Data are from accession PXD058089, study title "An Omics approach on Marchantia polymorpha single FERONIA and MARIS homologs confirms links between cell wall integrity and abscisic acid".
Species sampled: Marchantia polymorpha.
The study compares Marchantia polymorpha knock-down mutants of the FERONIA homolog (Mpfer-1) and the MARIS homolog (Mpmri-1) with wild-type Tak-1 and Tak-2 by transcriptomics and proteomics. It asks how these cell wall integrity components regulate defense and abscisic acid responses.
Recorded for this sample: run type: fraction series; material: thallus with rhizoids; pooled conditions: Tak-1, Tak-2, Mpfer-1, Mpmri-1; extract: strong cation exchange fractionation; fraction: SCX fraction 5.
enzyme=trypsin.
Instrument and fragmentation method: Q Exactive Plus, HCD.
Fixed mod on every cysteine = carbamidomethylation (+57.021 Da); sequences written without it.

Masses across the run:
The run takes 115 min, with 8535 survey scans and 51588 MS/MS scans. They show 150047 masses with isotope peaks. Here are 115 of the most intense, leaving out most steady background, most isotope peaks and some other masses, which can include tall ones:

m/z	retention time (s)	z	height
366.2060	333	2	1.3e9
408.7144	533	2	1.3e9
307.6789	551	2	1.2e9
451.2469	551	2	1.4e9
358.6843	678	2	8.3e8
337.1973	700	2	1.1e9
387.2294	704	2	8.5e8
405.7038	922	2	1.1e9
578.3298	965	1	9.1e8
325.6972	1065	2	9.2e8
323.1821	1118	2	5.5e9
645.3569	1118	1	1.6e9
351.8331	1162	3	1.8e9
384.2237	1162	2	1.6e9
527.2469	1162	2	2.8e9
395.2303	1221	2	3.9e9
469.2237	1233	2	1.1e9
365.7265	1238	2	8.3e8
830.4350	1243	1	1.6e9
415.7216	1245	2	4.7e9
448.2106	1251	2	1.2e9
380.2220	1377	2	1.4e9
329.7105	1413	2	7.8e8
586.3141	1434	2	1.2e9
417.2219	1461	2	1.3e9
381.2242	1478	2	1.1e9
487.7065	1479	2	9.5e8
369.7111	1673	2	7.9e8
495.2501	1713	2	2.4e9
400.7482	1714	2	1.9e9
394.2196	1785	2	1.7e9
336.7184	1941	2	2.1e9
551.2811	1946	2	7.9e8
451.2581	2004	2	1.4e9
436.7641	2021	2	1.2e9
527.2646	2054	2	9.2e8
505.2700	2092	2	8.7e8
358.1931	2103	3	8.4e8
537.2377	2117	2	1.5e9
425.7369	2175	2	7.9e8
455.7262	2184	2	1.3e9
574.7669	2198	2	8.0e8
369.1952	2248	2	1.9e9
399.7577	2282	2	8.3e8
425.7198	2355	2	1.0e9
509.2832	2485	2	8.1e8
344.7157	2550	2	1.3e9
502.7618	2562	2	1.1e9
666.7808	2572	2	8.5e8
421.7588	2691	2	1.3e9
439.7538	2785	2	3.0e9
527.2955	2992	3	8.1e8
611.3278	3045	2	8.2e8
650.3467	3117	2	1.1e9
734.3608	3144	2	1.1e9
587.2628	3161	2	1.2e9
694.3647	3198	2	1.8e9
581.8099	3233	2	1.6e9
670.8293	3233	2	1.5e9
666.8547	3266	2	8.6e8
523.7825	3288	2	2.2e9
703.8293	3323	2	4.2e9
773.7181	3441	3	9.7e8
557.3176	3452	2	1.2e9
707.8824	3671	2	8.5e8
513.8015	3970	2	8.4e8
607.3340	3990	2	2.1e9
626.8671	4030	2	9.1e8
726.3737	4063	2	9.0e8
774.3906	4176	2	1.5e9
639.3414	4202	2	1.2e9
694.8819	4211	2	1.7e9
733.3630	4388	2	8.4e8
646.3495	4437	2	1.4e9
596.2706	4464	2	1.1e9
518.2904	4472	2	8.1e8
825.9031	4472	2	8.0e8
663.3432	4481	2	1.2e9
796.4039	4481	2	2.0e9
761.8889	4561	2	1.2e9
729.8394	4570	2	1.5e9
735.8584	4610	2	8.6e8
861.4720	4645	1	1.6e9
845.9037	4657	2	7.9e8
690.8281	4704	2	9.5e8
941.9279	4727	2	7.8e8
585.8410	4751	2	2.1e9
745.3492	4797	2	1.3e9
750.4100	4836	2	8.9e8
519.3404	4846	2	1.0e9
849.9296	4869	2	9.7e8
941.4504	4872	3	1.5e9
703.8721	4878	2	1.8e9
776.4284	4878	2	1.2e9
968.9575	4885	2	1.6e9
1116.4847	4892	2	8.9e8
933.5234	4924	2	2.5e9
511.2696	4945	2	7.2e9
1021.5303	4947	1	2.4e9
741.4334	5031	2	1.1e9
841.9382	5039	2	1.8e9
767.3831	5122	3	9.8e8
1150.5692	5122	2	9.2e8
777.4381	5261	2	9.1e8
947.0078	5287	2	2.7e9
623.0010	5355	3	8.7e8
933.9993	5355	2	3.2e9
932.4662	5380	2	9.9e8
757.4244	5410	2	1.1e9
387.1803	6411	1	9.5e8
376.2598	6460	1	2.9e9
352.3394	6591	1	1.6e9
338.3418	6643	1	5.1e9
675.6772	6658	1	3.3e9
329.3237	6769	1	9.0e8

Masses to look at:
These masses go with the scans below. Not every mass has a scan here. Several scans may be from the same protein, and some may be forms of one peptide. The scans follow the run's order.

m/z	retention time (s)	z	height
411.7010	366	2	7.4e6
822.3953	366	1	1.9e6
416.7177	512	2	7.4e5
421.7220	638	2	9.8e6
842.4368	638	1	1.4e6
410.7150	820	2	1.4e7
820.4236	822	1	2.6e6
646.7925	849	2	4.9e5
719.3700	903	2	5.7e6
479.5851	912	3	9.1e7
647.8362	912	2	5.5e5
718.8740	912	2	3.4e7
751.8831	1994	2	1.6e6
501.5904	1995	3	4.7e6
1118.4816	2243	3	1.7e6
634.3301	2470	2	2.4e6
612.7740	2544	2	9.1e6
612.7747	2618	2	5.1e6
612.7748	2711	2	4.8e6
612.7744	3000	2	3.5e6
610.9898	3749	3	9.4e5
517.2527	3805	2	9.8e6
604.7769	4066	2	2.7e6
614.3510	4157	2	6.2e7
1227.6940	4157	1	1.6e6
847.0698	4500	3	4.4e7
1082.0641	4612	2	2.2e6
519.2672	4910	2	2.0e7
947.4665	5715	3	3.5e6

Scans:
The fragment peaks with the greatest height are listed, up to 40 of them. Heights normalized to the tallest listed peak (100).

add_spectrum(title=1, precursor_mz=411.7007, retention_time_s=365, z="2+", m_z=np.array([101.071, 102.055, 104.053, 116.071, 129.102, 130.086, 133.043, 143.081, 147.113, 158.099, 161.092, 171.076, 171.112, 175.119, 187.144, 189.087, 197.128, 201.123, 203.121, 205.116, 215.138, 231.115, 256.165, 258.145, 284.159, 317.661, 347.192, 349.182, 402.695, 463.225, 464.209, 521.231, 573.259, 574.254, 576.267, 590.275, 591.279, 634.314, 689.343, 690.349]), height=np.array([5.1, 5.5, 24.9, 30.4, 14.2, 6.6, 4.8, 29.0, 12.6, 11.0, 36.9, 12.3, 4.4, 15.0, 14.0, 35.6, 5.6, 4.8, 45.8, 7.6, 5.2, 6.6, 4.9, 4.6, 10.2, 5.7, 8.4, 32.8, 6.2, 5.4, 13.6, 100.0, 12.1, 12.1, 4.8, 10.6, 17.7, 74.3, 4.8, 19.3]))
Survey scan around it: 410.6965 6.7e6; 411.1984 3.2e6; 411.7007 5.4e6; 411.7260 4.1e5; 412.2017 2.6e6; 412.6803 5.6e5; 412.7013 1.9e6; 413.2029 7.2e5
Annotated peaks: 175.119 y1, 349.182 y3, 464.209 y4, 521.231 y5, 634.314 y6, 317.661 y6^2, 189.087 b2, 171.076 b2-H2O, 284.159 b3-H2O, 161.092 a2, 402.695 p-H2O^2, 171.112 LG internal, 187.144 TL-CO internal, 197.128 TL-H2O internal, 215.138 TL internal
ID: STLGDSSR - secure
Source protein: Elongator complex protein 2 (AXG93_1847s1490, A0A176VFK8)

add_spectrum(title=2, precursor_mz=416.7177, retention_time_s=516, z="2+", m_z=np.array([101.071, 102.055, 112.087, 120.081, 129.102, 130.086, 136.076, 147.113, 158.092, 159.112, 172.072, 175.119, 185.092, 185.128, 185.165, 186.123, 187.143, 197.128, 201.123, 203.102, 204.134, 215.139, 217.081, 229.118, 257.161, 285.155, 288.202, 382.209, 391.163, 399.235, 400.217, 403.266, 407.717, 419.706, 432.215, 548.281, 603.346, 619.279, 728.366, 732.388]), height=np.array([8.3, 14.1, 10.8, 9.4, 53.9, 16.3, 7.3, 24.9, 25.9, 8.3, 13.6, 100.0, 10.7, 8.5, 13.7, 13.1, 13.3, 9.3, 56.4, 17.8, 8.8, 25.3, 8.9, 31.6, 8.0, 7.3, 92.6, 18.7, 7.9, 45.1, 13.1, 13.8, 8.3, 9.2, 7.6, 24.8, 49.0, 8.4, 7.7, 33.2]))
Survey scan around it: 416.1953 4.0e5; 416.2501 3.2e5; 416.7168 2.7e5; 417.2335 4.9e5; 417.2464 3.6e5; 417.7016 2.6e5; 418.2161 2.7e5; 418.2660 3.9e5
Annotated peaks: none
ID: no peptide assigned

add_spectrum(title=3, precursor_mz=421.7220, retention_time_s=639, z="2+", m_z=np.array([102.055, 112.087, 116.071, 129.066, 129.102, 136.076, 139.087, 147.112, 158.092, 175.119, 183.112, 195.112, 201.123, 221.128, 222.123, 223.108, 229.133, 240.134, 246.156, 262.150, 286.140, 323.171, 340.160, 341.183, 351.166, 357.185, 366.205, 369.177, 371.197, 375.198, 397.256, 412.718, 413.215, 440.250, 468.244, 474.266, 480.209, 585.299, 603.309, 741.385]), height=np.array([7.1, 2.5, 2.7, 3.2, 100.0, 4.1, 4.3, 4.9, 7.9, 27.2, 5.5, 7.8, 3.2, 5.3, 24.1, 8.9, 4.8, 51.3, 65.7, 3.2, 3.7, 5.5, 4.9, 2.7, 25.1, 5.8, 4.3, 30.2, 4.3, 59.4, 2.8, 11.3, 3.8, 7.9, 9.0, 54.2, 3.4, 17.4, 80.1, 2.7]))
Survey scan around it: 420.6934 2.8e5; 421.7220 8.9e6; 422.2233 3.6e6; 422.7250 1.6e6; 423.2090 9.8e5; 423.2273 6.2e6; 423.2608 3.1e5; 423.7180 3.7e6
Annotated peaks: 175.119 y1, 246.156 y2, 375.198 y3, 474.266 y4, 603.309 y5, 366.205 y6^2, 240.134 b2, 369.177 b3, 468.244 b4, 158.092 y1-NH3, 357.185 y3-H2O, 585.299 y5-H2O, 222.123 b2-H2O, 223.108 b2-NH3, 351.166 b3-H2O, 341.183 a3, 440.250 a4, 412.718 p-H2O^2, 102.055 imm. E, 112.087 imm. R-NH3
ID: [Gln->pyro-Glu]-QKEVEAR - secure
Source protein: Uncharacterized protein (AXG93_209s1180, A0A176VHK3)

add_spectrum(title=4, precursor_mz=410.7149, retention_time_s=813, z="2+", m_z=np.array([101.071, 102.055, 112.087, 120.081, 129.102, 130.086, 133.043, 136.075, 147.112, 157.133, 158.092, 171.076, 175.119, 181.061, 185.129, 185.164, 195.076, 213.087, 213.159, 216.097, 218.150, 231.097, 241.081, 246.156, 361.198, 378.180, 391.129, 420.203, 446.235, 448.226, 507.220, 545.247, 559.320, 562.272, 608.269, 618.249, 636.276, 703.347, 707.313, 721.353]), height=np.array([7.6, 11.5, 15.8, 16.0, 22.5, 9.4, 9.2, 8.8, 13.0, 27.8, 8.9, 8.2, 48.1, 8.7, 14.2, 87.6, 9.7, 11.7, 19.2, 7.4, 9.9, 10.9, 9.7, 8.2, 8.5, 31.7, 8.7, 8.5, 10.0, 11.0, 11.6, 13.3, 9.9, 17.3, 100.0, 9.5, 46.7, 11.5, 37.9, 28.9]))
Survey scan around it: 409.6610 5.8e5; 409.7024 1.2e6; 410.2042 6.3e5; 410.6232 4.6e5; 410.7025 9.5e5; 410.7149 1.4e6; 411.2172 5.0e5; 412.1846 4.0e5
Annotated peaks: 147.112 y1, 218.150 y2, 378.180 y3, 507.220 y4, 608.269 y5, 721.353 y6, 213.159 b2, 129.102 y1-H2O, 130.086 y1-NH3, 703.347 y6-H2O, 185.164 a2, 213.087 TE-H2O internal, 231.097 TE internal, 391.129 TEC internal, 102.055 imm. E, 133.043 imm. C(cam)
ID: VLTECAK - secure
Source protein: Uncharacterized protein (AXG93_209s1180, A0A176VHK3)

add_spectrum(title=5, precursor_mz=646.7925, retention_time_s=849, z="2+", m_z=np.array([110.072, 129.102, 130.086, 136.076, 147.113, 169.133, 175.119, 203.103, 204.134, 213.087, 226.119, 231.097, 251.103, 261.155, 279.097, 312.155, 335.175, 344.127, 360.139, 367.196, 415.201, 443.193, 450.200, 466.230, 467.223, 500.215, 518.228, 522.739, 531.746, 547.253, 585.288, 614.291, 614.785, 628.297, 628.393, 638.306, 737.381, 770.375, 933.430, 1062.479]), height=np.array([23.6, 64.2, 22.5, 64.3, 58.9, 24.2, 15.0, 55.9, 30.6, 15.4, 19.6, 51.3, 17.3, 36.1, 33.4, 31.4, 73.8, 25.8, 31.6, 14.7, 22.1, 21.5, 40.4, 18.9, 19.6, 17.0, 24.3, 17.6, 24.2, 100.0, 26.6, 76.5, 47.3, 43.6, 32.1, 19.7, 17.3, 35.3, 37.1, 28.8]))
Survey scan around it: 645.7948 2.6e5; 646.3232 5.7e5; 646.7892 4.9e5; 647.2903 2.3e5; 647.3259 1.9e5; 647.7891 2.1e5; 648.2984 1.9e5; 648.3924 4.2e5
Annotated peaks: 147.113 y1, 261.155 y2, 770.375 y7, 933.430 y8, 467.223 y8^2, 1062.479 y9, 531.746 y9^2, 231.097 b2, 360.139 b3, 129.102 y1-H2O, 130.086 y1-NH3, 522.739 y9-H2O^2, 213.087 b2-H2O, 203.103 a2, 110.072 imm. H, 136.076 imm. Y
ID: TEEYSHDAVNK - secure
Source protein: Alkaline/neutral invertase (AXG93_3960s1420, A0A176VIV6)

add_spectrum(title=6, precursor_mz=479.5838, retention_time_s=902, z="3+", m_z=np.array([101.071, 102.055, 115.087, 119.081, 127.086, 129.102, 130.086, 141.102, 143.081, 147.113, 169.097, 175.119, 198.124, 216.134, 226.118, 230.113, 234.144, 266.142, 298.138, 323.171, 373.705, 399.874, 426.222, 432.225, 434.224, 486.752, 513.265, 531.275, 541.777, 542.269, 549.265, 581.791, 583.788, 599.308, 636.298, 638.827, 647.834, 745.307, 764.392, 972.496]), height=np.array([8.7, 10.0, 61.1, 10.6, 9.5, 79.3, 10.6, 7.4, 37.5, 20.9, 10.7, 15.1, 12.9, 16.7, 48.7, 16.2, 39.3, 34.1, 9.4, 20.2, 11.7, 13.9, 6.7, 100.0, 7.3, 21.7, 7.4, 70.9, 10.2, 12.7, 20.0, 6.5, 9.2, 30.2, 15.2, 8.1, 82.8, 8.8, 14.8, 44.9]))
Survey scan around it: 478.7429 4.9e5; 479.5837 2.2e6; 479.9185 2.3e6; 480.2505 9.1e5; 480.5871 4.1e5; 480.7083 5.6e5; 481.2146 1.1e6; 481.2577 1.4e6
Annotated peaks: 147.113 y1, 234.144 y2, 434.224 y4, 531.275 y5, 266.142 y5^2, 373.705 y7^2, 972.496 y9, 486.752 y9^2, 599.308 y11^2, 399.874 y11^3, 647.834 y12^2, 432.225 y12^3, 143.081 b2, 129.102 y1-H2O, 130.086 y1-NH3, 216.134 y2-H2O, 513.265 y5-H2O, 541.777 y10-H2O^2, 542.269 y10-NH3^2, 638.827 y12-H2O^2, 115.087 a2, 141.102 AP-CO internal, 169.097 AP internal, 198.124 PQ-CO internal, 226.118 PQ internal, 298.138 PAE internal, 323.171 PPQ internal, 549.265 PPQPE internal, 636.298 PPQPES internal, 101.071 imm. Q, 102.055 imm. E
ID: AAPPQPESKPAESK - secure
Source protein: Uncharacterized protein (AXG93_209s1180, A0A176VHK3)

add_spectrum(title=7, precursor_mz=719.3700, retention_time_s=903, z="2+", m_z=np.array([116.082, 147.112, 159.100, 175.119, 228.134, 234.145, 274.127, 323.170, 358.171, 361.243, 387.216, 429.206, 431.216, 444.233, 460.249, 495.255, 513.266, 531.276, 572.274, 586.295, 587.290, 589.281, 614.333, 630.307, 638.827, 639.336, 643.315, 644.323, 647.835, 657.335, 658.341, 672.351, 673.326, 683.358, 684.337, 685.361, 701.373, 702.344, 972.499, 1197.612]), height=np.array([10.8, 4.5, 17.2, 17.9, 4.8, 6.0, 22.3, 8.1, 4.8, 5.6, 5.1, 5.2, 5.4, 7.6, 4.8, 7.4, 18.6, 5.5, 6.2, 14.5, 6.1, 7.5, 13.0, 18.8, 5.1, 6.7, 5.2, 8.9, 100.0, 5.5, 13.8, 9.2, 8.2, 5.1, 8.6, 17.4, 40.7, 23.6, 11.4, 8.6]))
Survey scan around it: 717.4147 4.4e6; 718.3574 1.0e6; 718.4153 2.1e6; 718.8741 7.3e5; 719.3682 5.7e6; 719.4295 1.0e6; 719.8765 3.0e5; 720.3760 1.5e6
Annotated peaks: 147.112 y1, 234.145 y2, 531.276 y5, 972.499 y9, 1197.612 y11, 647.835 y12^2, 683.358 y13^2, 513.266 y5-H2O, 638.827 y12-H2O^2, 673.326 b7-H2O, 323.170 PPQ internal
ID: AAPPQPESKPAESK at M+1 - probable
Source protein: Uncharacterized protein (AXG93_209s1180, A0A176VHK3)

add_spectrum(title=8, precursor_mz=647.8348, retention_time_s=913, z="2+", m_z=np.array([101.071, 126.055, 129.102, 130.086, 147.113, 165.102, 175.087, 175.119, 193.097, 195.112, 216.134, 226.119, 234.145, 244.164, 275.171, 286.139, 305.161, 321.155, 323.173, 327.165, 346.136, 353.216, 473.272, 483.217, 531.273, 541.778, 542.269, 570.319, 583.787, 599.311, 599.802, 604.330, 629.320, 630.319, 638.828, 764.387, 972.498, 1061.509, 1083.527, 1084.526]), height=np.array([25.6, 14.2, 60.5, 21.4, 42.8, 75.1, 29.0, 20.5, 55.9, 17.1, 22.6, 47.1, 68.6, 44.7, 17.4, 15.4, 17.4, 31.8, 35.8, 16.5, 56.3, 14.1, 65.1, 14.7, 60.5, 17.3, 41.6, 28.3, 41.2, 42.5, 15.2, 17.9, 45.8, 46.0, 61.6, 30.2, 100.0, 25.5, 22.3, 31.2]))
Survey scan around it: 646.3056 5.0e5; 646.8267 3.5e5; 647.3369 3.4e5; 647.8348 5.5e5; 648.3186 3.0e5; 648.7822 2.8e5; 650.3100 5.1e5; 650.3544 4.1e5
Compared with scan 6, the neutral mass is about 142.07 Da lighter. Shared peaks include scan 6's y1, y2, y5, y9 and y11^2.
Annotated peaks: 147.113 y1, 234.145 y2, 531.273 y5, 972.498 y9, 599.311 y11^2, 195.112 b2, 323.173 b3, 764.387 b7, 1061.509 b10, 129.102 y1-H2O, 130.086 y1-NH3, 216.134 y2-H2O, 1083.527 y10-NH3, 541.778 y10-H2O^2, 542.269 y10-NH3^2, 305.161 b3-H2O, 638.828 p-H2O^2, 226.119 PQ internal, 101.071 imm. Q
ID: PPQPESKPAESK - secure
Source protein: Uncharacterized protein (AXG93_209s1180, A0A176VHK3)

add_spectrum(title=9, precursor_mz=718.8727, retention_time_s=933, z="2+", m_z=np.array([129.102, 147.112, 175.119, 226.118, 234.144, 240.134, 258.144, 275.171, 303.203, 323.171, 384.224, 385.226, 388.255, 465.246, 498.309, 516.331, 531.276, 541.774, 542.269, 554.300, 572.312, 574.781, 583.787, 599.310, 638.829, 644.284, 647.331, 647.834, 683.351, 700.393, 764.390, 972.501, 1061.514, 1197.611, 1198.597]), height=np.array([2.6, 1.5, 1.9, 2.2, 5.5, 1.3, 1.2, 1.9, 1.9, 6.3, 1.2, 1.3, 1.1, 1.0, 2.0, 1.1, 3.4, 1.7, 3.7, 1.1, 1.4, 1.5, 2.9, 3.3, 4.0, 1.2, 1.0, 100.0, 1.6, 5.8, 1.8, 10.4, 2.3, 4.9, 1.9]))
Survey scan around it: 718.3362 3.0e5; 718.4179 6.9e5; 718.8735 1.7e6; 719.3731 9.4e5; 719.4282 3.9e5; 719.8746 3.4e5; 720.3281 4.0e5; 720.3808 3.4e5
Same neutral mass as scan 6, in a different charge state. The peaks in common include that scan's y1, y2, y5, y9, y11^2 and y12^2.
Annotated peaks: 147.112 y1, 234.144 y2, 531.276 y5, 972.501 y9, 1197.611 y11, 599.310 y11^2, 647.834 y12^2, 683.351 y13^2, 240.134 b3, 465.246 b5, 129.102 y1-H2O, 541.774 y10-H2O^2, 542.269 y10-NH3^2, 638.829 y12-H2O^2, 226.118 PQ internal, 323.171 PPQ internal, 384.224 SKPA internal
ID: AAPPQPESKPAESK - secure
Source protein: Uncharacterized protein (AXG93_209s1180, A0A176VHK3)

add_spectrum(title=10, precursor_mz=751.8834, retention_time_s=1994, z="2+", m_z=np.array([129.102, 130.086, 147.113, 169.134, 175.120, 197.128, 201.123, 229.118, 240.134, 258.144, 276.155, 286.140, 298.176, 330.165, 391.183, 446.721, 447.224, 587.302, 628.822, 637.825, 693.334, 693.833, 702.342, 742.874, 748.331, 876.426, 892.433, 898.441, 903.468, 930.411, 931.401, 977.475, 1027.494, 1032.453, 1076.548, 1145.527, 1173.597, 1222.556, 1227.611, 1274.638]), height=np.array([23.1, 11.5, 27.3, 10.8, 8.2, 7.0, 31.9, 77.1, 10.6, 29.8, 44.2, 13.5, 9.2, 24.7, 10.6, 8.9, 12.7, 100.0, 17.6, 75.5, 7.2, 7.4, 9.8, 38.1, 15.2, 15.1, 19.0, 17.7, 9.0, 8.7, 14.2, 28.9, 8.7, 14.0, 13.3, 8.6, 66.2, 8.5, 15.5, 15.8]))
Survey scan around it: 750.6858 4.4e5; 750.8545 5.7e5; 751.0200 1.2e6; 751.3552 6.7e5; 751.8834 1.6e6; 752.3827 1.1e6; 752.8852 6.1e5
Annotated peaks: 147.113 y1, 276.155 y2, 391.183 y3, 748.331 y6, 876.426 y7, 977.475 y8, 1076.548 y9, 1173.597 y10, 587.302 y10^2, 1274.638 y11, 637.825 y11^2, 702.342 y12^2, 229.118 b2, 330.165 b3, 1227.611 b11, 129.102 y1-H2O, 130.086 y1-NH3, 258.144 y2-H2O, 628.822 y11-H2O^2, 693.833 y12-NH3^2, 201.123 a2, 742.874 p-H2O^2, 169.134 PV-CO internal, 197.128 PV internal, 298.176 TPV internal
ID: VETPVTKEEVDEK - secure
Source protein: Patatin (Mp_4g20660, A0AAF6BC18)

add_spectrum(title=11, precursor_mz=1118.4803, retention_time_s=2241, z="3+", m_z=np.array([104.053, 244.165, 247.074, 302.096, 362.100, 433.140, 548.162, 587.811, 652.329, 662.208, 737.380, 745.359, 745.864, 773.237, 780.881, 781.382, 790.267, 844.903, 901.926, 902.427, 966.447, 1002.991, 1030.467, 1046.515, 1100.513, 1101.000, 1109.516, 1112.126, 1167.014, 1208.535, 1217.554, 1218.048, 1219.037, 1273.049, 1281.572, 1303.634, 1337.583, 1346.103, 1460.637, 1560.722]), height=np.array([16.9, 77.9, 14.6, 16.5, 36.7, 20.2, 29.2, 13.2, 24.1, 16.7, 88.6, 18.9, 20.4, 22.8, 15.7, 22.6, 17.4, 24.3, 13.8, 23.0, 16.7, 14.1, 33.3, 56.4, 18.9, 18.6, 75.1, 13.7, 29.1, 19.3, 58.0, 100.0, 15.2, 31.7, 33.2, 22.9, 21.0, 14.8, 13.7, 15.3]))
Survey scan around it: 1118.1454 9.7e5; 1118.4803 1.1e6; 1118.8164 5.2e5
Annotated peaks: 244.165 y2, 1046.515 y9, 587.811 y10^2, 1303.634 y11, 652.329 y11^2, 745.359 y13^2, 780.881 y14^2, 844.903 y16^2, 901.926 y17^2, 966.447 y18^2, 1030.467 y20^2, 1109.516 y22^2, 1167.014 y23^2, 1217.554 y24^2, 1281.572 y25^2, 247.074 b2, 362.100 b3, 433.140 b4, 548.162 b5, 662.208 b6, 790.267 b7, 1100.513 y22-H2O^2, 1101.000 y22-NH3^2, 1208.535 y24-H2O^2, 1273.049 y25-NH3^2, 773.237 b7-NH3, 1112.126 p-NH3^3, 302.096 DDA internal, 104.053 imm. M, 745.864 y13^2 iso1, 781.382 y14^2 iso1, 902.427 y17^2 iso1, 1218.048 y24^2 iso1
ID: MDDADNQQTDGTGAENGAAADEKPSKMETEPK at M+2 - probable / MDDADNQQ[Deamidated]TDGTGAENGAAADEKPSKMETEPK at M+1 - outside chance
Source protein: Uncharacterized protein (AXG93_209s1180, A0A176VHK3)

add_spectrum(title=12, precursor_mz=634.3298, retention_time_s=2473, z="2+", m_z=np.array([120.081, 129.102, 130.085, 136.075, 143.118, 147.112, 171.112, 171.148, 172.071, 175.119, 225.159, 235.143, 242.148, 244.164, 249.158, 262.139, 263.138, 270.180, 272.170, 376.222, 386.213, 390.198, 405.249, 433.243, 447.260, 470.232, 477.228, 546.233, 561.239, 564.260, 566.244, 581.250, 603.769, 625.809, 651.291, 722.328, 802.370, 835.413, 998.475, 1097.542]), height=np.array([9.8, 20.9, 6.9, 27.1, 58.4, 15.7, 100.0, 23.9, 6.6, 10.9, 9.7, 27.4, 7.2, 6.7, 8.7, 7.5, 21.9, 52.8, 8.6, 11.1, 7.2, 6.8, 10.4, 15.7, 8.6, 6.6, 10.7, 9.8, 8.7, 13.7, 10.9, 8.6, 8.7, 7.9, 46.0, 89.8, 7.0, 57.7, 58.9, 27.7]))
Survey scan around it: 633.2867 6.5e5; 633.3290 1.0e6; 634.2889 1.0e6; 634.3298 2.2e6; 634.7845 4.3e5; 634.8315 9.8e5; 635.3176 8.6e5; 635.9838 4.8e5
Annotated peaks: 147.112 y1, 262.139 y2, 390.198 y3, 477.228 y4, 564.260 y5, 651.291 y6, 722.328 y7, 835.413 y8, 998.475 y9, 1097.542 y10, 171.112 b2, 270.180 b3, 433.243 b4, 129.102 y1-H2O, 130.085 y1-NH3, 143.118 a2, 405.249 a4, 625.809 p-NH3^2, 235.143 VY-CO internal, 263.138 VY internal, 376.222 VYL internal, 447.260 VYLA internal, 136.075 imm. Y
ID: AVVYLASSSQDK - secure
Source protein: Elongator complex protein 2 (AXG93_1847s1490, A0A176VFK8)

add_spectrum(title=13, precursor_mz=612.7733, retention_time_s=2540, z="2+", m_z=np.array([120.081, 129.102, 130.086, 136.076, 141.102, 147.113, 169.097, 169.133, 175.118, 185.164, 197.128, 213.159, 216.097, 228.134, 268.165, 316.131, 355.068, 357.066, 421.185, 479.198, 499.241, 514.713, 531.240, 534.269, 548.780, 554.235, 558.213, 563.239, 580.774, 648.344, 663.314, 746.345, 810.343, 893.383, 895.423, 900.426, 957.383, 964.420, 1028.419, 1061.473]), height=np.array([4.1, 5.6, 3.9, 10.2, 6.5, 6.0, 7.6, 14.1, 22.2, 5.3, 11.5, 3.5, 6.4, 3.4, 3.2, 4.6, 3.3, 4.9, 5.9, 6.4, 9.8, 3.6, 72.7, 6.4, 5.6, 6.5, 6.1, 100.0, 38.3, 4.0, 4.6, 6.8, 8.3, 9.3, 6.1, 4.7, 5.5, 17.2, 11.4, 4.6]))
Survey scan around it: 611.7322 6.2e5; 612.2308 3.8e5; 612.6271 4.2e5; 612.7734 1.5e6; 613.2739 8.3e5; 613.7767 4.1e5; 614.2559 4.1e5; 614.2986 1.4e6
Annotated peaks: 175.118 y1, 421.185 y3, 534.269 y4, 663.314 y5, 810.343 y6, 957.383 y7, 479.198 y7^2, 1028.419 y8, 514.713 y8^2, 563.239 y9^2, 197.128 b2, 268.165 b3, 746.345 y6-CH4SO, 893.383 y7-CH4SO, 964.420 y8-CH4SO, 1061.473 y9-CH4SO, 531.240 y9-CH4SO^2, 554.235 y9-H2O^2, 169.133 a2, 580.774 p-CH4SO^2, 141.102 PA-CO internal, 169.097 PA internal, 316.131 PAM[Oxidation] internal
ID: VPAM[Oxidation]M[Oxidation]ELMDR - secure
Source protein: Uncharacterized protein (AXG93_209s1180, A0A176VHK3)

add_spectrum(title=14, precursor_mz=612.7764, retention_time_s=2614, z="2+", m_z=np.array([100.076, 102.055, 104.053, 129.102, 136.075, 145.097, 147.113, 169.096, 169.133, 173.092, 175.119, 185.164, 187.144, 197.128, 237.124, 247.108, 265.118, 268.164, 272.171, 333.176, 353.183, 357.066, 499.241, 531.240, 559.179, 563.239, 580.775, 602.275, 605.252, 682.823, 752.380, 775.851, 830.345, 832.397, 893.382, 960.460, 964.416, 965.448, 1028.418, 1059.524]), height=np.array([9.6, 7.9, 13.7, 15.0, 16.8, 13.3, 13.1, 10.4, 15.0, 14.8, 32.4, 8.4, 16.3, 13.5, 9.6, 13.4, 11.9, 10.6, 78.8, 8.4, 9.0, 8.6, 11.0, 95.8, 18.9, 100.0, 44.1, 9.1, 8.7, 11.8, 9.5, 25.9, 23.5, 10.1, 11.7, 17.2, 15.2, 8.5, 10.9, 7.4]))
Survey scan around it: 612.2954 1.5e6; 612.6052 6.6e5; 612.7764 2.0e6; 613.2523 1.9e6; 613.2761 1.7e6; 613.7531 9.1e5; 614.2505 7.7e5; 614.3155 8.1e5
Annotated peaks: 175.119 y1, 1028.418 y8, 563.239 y9^2, 197.128 b2, 268.164 b3, 893.382 y7-CH4SO, 964.416 y8-CH4SO, 531.240 y9-CH4SO^2, 169.133 a2, 580.775 p-CH4SO^2, 102.055 imm. E, 104.053 imm. M
ID: VPAM[Oxidation]M[Oxidation]ELMDR - outside chance / VPAMM[Oxidation]ELM[Oxidation]DR - outside chance / VPAM[Oxidation]MELM[Oxidation]DR - outside chance
Source protein: Uncharacterized protein (AXG93_209s1180, A0A176VHK3)

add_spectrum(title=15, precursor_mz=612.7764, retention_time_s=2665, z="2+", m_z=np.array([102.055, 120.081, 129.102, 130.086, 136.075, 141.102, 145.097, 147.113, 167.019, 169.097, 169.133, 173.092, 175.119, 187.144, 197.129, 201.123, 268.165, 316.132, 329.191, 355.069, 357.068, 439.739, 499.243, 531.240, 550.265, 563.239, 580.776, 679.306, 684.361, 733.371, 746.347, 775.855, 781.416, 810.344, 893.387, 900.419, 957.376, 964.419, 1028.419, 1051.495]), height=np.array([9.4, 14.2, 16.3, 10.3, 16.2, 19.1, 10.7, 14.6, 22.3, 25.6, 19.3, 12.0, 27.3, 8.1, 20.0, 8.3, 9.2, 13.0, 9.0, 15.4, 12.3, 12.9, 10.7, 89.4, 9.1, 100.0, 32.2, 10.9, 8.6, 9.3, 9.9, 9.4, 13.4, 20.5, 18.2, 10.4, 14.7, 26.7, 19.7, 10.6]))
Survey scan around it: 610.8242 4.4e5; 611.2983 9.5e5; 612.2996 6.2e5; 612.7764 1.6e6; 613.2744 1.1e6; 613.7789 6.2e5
Same precursor as scan 13, but 2 min later. A modification may sit on another residue here, which would move the fragments between the two sites. Recurring here: that scan's b2, b3, y1, y6, y7, y8 and y9^2.
Annotated peaks: 175.119 y1, 550.265 y4, 679.306 y5, 810.344 y6, 957.376 y7, 1028.419 y8, 563.239 y9^2, 197.129 b2, 268.165 b3, 746.347 y6-CH4SO, 893.387 y7-CH4SO, 964.419 y8-CH4SO, 531.240 y9-CH4SO^2, 169.133 a2, 580.776 p-CH4SO^2, 316.132 PAM[Oxidation] internal, 102.055 imm. E
ID: VPAM[Oxidation]MELM[Oxidation]DR - probable
Source protein: Uncharacterized protein (AXG93_209s1180, A0A176VHK3)

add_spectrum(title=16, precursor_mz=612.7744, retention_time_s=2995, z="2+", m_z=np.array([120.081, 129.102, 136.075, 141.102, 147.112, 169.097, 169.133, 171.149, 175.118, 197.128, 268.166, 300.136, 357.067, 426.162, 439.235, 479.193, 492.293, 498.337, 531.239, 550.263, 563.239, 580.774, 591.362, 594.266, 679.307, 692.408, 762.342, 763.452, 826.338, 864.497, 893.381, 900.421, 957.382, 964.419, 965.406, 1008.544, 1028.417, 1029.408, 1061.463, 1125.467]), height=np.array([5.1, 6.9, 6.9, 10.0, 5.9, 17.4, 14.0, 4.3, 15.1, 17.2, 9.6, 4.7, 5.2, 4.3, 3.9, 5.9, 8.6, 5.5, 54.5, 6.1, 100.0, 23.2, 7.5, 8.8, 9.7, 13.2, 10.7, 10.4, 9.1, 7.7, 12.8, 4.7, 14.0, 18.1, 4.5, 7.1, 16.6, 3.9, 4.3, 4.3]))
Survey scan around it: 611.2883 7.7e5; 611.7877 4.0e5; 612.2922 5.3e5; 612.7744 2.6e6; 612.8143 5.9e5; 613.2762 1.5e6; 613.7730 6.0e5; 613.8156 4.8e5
Same precursor as scan 13, but 8 min later. A modification may sit on another residue here, which would move the fragments between the two sites. The peaks in common include scan 13's b2, b3, y1, y7, y7^2, y8 and y9^2.
Annotated peaks: 175.118 y1, 550.263 y4, 679.307 y5, 826.338 y6, 957.382 y7, 479.193 y7^2, 1028.417 y8, 1125.467 y9, 563.239 y9^2, 197.128 b2, 268.166 b3, 762.342 y6-CH4SO, 893.381 y7-CH4SO, 964.419 y8-CH4SO, 531.239 y9-CH4SO^2, 169.133 a2, 580.774 p-CH4SO^2, 141.102 PA-CO internal, 169.097 PA internal, 300.136 PAM internal
ID: VPAMM[Oxidation]ELM[Oxidation]DR - secure
Source protein: Uncharacterized protein (AXG93_209s1180, A0A176VHK3)
Probable second peptide in the scan: ESGSTATVAFVR (2+, m/z 612.82): 492.293 y4, 591.362 y5, 692.408 y6, 864.497 y8, 1008.544 y10

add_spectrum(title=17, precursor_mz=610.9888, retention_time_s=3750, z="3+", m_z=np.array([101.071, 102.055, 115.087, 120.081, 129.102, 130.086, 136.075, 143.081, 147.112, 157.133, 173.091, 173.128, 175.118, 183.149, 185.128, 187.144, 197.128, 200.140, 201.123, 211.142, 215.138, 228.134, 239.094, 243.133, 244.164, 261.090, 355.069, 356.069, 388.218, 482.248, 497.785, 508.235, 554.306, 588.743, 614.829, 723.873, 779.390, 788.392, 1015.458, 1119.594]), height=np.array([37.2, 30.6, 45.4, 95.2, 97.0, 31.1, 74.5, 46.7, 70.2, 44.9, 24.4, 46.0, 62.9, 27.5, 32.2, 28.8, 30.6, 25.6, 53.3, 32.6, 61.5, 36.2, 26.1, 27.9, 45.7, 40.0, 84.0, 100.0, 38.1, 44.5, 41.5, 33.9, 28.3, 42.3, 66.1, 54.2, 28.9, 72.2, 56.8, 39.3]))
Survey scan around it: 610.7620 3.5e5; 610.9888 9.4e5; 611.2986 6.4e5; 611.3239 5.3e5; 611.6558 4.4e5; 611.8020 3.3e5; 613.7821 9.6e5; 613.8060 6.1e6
Annotated peaks: none
ID: no reliable match

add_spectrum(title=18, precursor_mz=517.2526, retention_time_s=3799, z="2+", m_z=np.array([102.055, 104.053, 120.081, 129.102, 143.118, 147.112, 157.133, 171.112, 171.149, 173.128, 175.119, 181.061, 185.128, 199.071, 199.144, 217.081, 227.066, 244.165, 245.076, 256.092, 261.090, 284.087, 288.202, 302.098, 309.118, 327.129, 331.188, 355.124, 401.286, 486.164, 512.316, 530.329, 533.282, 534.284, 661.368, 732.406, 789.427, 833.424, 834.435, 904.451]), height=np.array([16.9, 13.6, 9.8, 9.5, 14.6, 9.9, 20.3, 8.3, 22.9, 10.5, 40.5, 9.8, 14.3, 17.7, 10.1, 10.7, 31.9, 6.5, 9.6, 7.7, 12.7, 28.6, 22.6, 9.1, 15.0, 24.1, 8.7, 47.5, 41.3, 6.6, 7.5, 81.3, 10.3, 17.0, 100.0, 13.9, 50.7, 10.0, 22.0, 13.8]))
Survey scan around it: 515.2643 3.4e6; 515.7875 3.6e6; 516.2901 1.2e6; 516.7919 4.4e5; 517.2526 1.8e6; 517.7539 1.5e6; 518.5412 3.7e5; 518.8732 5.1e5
Annotated peaks: 175.119 y1, 288.202 y2, 401.286 y3, 530.329 y4, 661.368 y5, 331.188 y5^2, 732.406 y6, 789.427 y7, 904.451 y8, 245.076 b2, 302.098 b3, 512.316 y4-H2O, 227.066 b2-H2O, 284.087 b3-H2O, 355.124 b4-H2O, 486.164 b5-H2O, 102.055 a1, 217.081 a2, 261.090 ME internal, 104.053 imm. M
ID: EDGAMELLR - secure
Source protein: Alkaline/neutral invertase (AXG93_3960s1420, A0A176VIV6)

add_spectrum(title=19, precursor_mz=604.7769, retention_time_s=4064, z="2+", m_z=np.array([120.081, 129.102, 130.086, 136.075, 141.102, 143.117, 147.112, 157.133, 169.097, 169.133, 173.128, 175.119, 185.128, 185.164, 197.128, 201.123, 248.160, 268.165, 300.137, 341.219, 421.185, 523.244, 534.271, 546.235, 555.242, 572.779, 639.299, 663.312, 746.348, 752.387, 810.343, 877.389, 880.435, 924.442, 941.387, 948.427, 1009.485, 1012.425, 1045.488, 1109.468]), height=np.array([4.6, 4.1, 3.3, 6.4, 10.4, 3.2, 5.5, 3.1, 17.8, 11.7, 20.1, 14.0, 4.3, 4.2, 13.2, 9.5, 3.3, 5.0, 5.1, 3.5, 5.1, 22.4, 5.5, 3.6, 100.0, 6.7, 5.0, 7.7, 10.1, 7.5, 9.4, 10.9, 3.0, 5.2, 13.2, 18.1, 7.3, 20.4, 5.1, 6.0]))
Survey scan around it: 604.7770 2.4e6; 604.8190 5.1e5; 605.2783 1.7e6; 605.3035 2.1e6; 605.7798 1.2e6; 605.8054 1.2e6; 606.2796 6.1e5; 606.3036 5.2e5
Against scan 13, the neutral mass is about 15.99 Da lighter. Recurring here: scan 13's b2, b3, y1, y3, y4, y5 and y6. Shifted by that mass, divided by the ion's charge: that scan's y7 to 941.387, y8 to 1012.425, y9^2 to 555.242.
Annotated peaks: 175.119 y1, 421.185 y3, 534.271 y4, 663.312 y5, 810.343 y6, 941.387 y7, 1012.425 y8, 1109.468 y9, 555.242 y9^2, 197.128 b2, 268.165 b3, 546.235 b5, 746.348 y6-CH4SO, 877.389 y7-CH4SO, 948.427 y8-CH4SO, 523.244 y9-CH4SO^2, 169.133 a2, 572.779 p-CH4SO^2, 141.102 PA-CO internal, 169.097 PA internal, 300.137 PAM internal
ID: VPAMM[Oxidation]ELMDR - secure
Source protein: Uncharacterized protein (AXG93_209s1180, A0A176VHK3)

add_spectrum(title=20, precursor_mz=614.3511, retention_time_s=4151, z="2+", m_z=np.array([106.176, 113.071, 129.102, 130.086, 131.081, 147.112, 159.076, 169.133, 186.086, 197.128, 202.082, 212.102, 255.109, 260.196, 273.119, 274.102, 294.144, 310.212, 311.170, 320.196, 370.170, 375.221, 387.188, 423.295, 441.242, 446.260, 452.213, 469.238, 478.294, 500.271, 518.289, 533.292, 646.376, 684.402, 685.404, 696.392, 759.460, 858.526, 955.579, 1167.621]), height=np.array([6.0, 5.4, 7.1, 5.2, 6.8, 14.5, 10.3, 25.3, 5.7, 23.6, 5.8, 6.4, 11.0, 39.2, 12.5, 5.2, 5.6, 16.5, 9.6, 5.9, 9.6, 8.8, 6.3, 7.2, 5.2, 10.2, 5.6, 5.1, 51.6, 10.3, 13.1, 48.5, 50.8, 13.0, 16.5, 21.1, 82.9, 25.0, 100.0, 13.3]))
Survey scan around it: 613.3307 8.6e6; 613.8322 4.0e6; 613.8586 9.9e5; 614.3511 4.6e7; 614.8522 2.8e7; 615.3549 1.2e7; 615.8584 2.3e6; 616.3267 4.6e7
Annotated peaks: 147.112 y1, 260.196 y2, 375.221 y3, 446.260 y4, 533.292 y5, 646.376 y6, 759.460 y7, 858.526 y8, 955.579 y9, 478.294 y9^2, 159.076 b2, 273.119 b3, 370.170 b4, 469.238 b5, 129.102 y1-H2O, 130.086 y1-NH3, 255.109 b3-H2O, 452.213 b5-NH3, 131.081 a2, 441.242 a5, 169.133 PV-CO internal, 197.128 PV internal, 202.082 SN internal, 212.102 NP internal, 274.102 SAD internal, 310.212 PVL internal, 311.170 NPV internal, 387.188 LSAD internal, 423.295 PVLL internal
ID: ASNPVLLSADIK - secure
Source protein: Uncharacterized protein (AXG93_209s1180, A0A176VHK3)

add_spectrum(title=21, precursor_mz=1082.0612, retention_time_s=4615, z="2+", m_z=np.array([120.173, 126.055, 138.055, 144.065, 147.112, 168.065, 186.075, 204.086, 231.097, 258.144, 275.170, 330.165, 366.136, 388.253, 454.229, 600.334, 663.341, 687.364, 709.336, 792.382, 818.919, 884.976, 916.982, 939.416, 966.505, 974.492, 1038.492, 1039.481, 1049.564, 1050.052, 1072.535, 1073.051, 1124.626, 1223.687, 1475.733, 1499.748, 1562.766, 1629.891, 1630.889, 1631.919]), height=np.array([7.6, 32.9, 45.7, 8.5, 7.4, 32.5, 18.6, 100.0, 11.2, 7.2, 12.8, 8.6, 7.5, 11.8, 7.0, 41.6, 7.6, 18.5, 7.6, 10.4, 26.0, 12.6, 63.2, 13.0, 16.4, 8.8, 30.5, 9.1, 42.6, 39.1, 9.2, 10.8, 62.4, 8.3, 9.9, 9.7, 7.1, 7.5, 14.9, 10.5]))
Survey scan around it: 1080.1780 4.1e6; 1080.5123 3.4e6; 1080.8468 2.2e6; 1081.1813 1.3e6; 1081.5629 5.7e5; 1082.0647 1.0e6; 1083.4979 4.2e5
Annotated peaks: 147.112 y1, 275.170 y2, 388.253 y3, 600.334 y5, 687.364 y6, 1124.626 y11, 1223.687 y12, 1499.748 y14, 818.919 y15^2, 916.982 y17^2, 966.505 y18^2, 231.097 b2, 330.165 b3, 663.341 b6, 792.382 b7, 939.416 b8, 1038.492 b9, 1475.733 b14, 1562.766 b15, 258.144 y2-NH3, 884.976 y17-CH4SO^2, 974.492 b9-CH4SO, 1049.564 p-CH4SO^2, 1072.535 p-H2O^2, 1073.051 p-NH3^2, 454.229 PDLQ internal
ID: TEVPVHEM[Oxidation]VPGGLLSPDLQK at M+1 - secure
Source protein: Uncharacterized protein (AXG93_209s1180, A0A176VHK3)

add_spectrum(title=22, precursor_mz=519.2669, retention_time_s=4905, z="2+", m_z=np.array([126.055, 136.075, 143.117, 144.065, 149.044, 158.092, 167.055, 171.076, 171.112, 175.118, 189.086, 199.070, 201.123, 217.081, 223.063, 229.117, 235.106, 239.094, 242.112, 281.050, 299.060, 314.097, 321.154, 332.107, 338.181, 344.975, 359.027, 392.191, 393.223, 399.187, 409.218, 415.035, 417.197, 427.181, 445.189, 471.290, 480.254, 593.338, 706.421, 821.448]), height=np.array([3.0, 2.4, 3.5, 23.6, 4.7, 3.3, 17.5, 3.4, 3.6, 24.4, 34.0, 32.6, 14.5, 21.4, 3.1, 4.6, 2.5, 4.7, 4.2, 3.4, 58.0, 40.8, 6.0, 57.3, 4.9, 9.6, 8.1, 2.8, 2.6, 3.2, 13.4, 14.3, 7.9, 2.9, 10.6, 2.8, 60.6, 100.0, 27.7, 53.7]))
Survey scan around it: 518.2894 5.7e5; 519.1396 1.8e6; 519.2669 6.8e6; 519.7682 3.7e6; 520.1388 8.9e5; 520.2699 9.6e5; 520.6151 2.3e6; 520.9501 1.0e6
Annotated peaks: 175.118 y1, 821.448 y7, 217.081 b2, 417.197 b4, 158.092 y1-NH3, 199.070 b2-H2O, 399.187 b4-H2O, 189.086 a2
ID: [Acetyl]-SSSLEAVFR - outside chance / NLCVAAAYR - outside chance
Source protein: Uncharacterized protein (AXG93_4510s1210, A0A176WGC2), if the peptide is right

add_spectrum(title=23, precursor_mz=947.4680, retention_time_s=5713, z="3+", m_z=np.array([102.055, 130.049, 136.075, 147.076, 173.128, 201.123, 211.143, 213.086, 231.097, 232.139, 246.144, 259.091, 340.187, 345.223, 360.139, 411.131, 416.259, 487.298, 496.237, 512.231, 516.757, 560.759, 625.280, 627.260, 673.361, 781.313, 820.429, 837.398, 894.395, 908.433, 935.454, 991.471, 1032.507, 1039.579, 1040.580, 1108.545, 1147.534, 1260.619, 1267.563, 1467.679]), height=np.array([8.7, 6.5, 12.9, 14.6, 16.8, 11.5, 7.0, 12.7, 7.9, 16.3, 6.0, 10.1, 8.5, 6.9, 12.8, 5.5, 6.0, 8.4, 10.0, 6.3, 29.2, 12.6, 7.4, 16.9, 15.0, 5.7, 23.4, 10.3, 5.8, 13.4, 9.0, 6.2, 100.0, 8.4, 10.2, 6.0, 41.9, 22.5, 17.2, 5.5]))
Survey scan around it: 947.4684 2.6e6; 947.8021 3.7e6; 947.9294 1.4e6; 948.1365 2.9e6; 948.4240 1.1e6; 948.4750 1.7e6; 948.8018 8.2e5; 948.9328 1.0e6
Annotated peaks: 232.139 y2, 345.223 y3, 416.259 y4, 487.298 y5, 673.361 y7, 820.429 y8, 935.454 y9, 1032.507 y10, 516.757 y10^2, 1147.534 y11, 1260.619 y12, 201.123 b2, 1108.545 b11, 1467.679 b14, 173.128 a2, 211.143 PL internal, 213.086 DP internal, 231.097 TE internal, 259.091 EE internal, 340.187 PLE internal, 360.139 TEE internal, 512.231 PLEGD internal, 627.260 PLEGDD internal, 102.055 imm. E
ID: TVPLEGDDPLATEEILDPDFGEAAIGR - secure
Source protein: Alkaline/neutral invertase (AXG93_3960s1420, A0A176VIV6)

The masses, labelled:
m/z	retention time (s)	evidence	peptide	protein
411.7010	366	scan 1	STLGDSSR	Elongator complex protein 2 (A0A176VFK8)
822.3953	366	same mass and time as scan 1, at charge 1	STLGDSSR	Elongator complex protein 2 (A0A176VFK8)
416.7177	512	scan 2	unknown	-
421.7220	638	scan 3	[Gln->pyro-Glu]-QKEVEAR	Uncharacterized protein (A0A176VHK3)
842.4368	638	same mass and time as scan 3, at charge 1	[Gln->pyro-Glu]-QKEVEAR	Uncharacterized protein (A0A176VHK3)
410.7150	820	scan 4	VLTECAK	Uncharacterized protein (A0A176VHK3)
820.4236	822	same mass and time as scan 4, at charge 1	VLTECAK	Uncharacterized protein (A0A176VHK3)
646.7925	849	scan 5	TEEYSHDAVNK	Alkaline/neutral invertase (A0A176VIV6)
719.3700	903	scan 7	AAPPQPESKPAESK at M+1	Uncharacterized protein (A0A176VHK3)
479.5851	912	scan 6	AAPPQPESKPAESK	Uncharacterized protein (A0A176VHK3)
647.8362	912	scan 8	PPQPESKPAESK	Uncharacterized protein (A0A176VHK3)
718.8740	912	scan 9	AAPPQPESKPAESK	Uncharacterized protein (A0A176VHK3)
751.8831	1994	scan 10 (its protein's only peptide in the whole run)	VETPVTKEEVDEK	Patatin (A0AAF6BC18) (rests on one peptide)
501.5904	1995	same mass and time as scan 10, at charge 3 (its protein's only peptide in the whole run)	VETPVTKEEVDEK	Patatin (A0AAF6BC18) (rests on one peptide)
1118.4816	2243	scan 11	MDDADNQQTDGTGAENGAAADEKPSKMETEPK at M+2	Uncharacterized protein (A0A176VHK3)
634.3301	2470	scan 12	AVVYLASSSQDK	Elongator complex protein 2 (A0A176VFK8)
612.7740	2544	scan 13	VPAM[Oxidation]M[Oxidation]ELMDR	Uncharacterized protein (A0A176VHK3)
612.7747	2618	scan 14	VPAM[Oxidation]M[Oxidation]ELMDR (site uncertain)	Uncharacterized protein (A0A176VHK3)
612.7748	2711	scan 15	VPAM[Oxidation]MELM[Oxidation]DR	Uncharacterized protein (A0A176VHK3)
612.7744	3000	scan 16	VPAMM[Oxidation]ELM[Oxidation]DR	Uncharacterized protein (A0A176VHK3)
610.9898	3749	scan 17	unknown	-
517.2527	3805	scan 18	EDGAMELLR	Alkaline/neutral invertase (A0A176VIV6)
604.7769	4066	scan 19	VPAMM[Oxidation]ELMDR	Uncharacterized protein (A0A176VHK3)
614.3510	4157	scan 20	ASNPVLLSADIK	Uncharacterized protein (A0A176VHK3)
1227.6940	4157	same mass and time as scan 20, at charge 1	ASNPVLLSADIK	Uncharacterized protein (A0A176VHK3)
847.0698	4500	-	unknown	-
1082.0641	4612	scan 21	TEVPVHEM[Oxidation]VPGGLLSPDLQK at M+1	Uncharacterized protein (A0A176VHK3)
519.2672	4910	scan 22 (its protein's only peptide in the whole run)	[Acetyl]-SSSLEAVFR (only a guess)	Uncharacterized protein (A0A176WGC2), if the peptide is right (rests on one peptide)
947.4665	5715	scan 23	TVPLEGDDPLATEEILDPDFGEAAIGR	Alkaline/neutral invertase (A0A176VIV6)

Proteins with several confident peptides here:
- Scans 1 and 12: 2 peptides of Elongator complex protein 2 (AXG93_1847s1490, A0A176VFK8). These scans cover residues 252-263 and 869-876 of its 904 residues.
- Scans 3, 4, 6, 7, 8, 9, 11, 13, 14, 15, 16, 19, 20 and 21: 8 peptides of Uncharacterized protein (AXG93_209s1180, A0A176VHK3). These scans cover residues 536-567, 579-598, 691-707, 733-739, 757-768 and 792-805 of its 842 residues.
- Scans 5, 18 and 23: 3 peptides of Alkaline/neutral invertase (AXG93_3960s1420, A0A176VIV6). These scans cover residues 352-378, 472-480 and 512-522 of its 745 residues.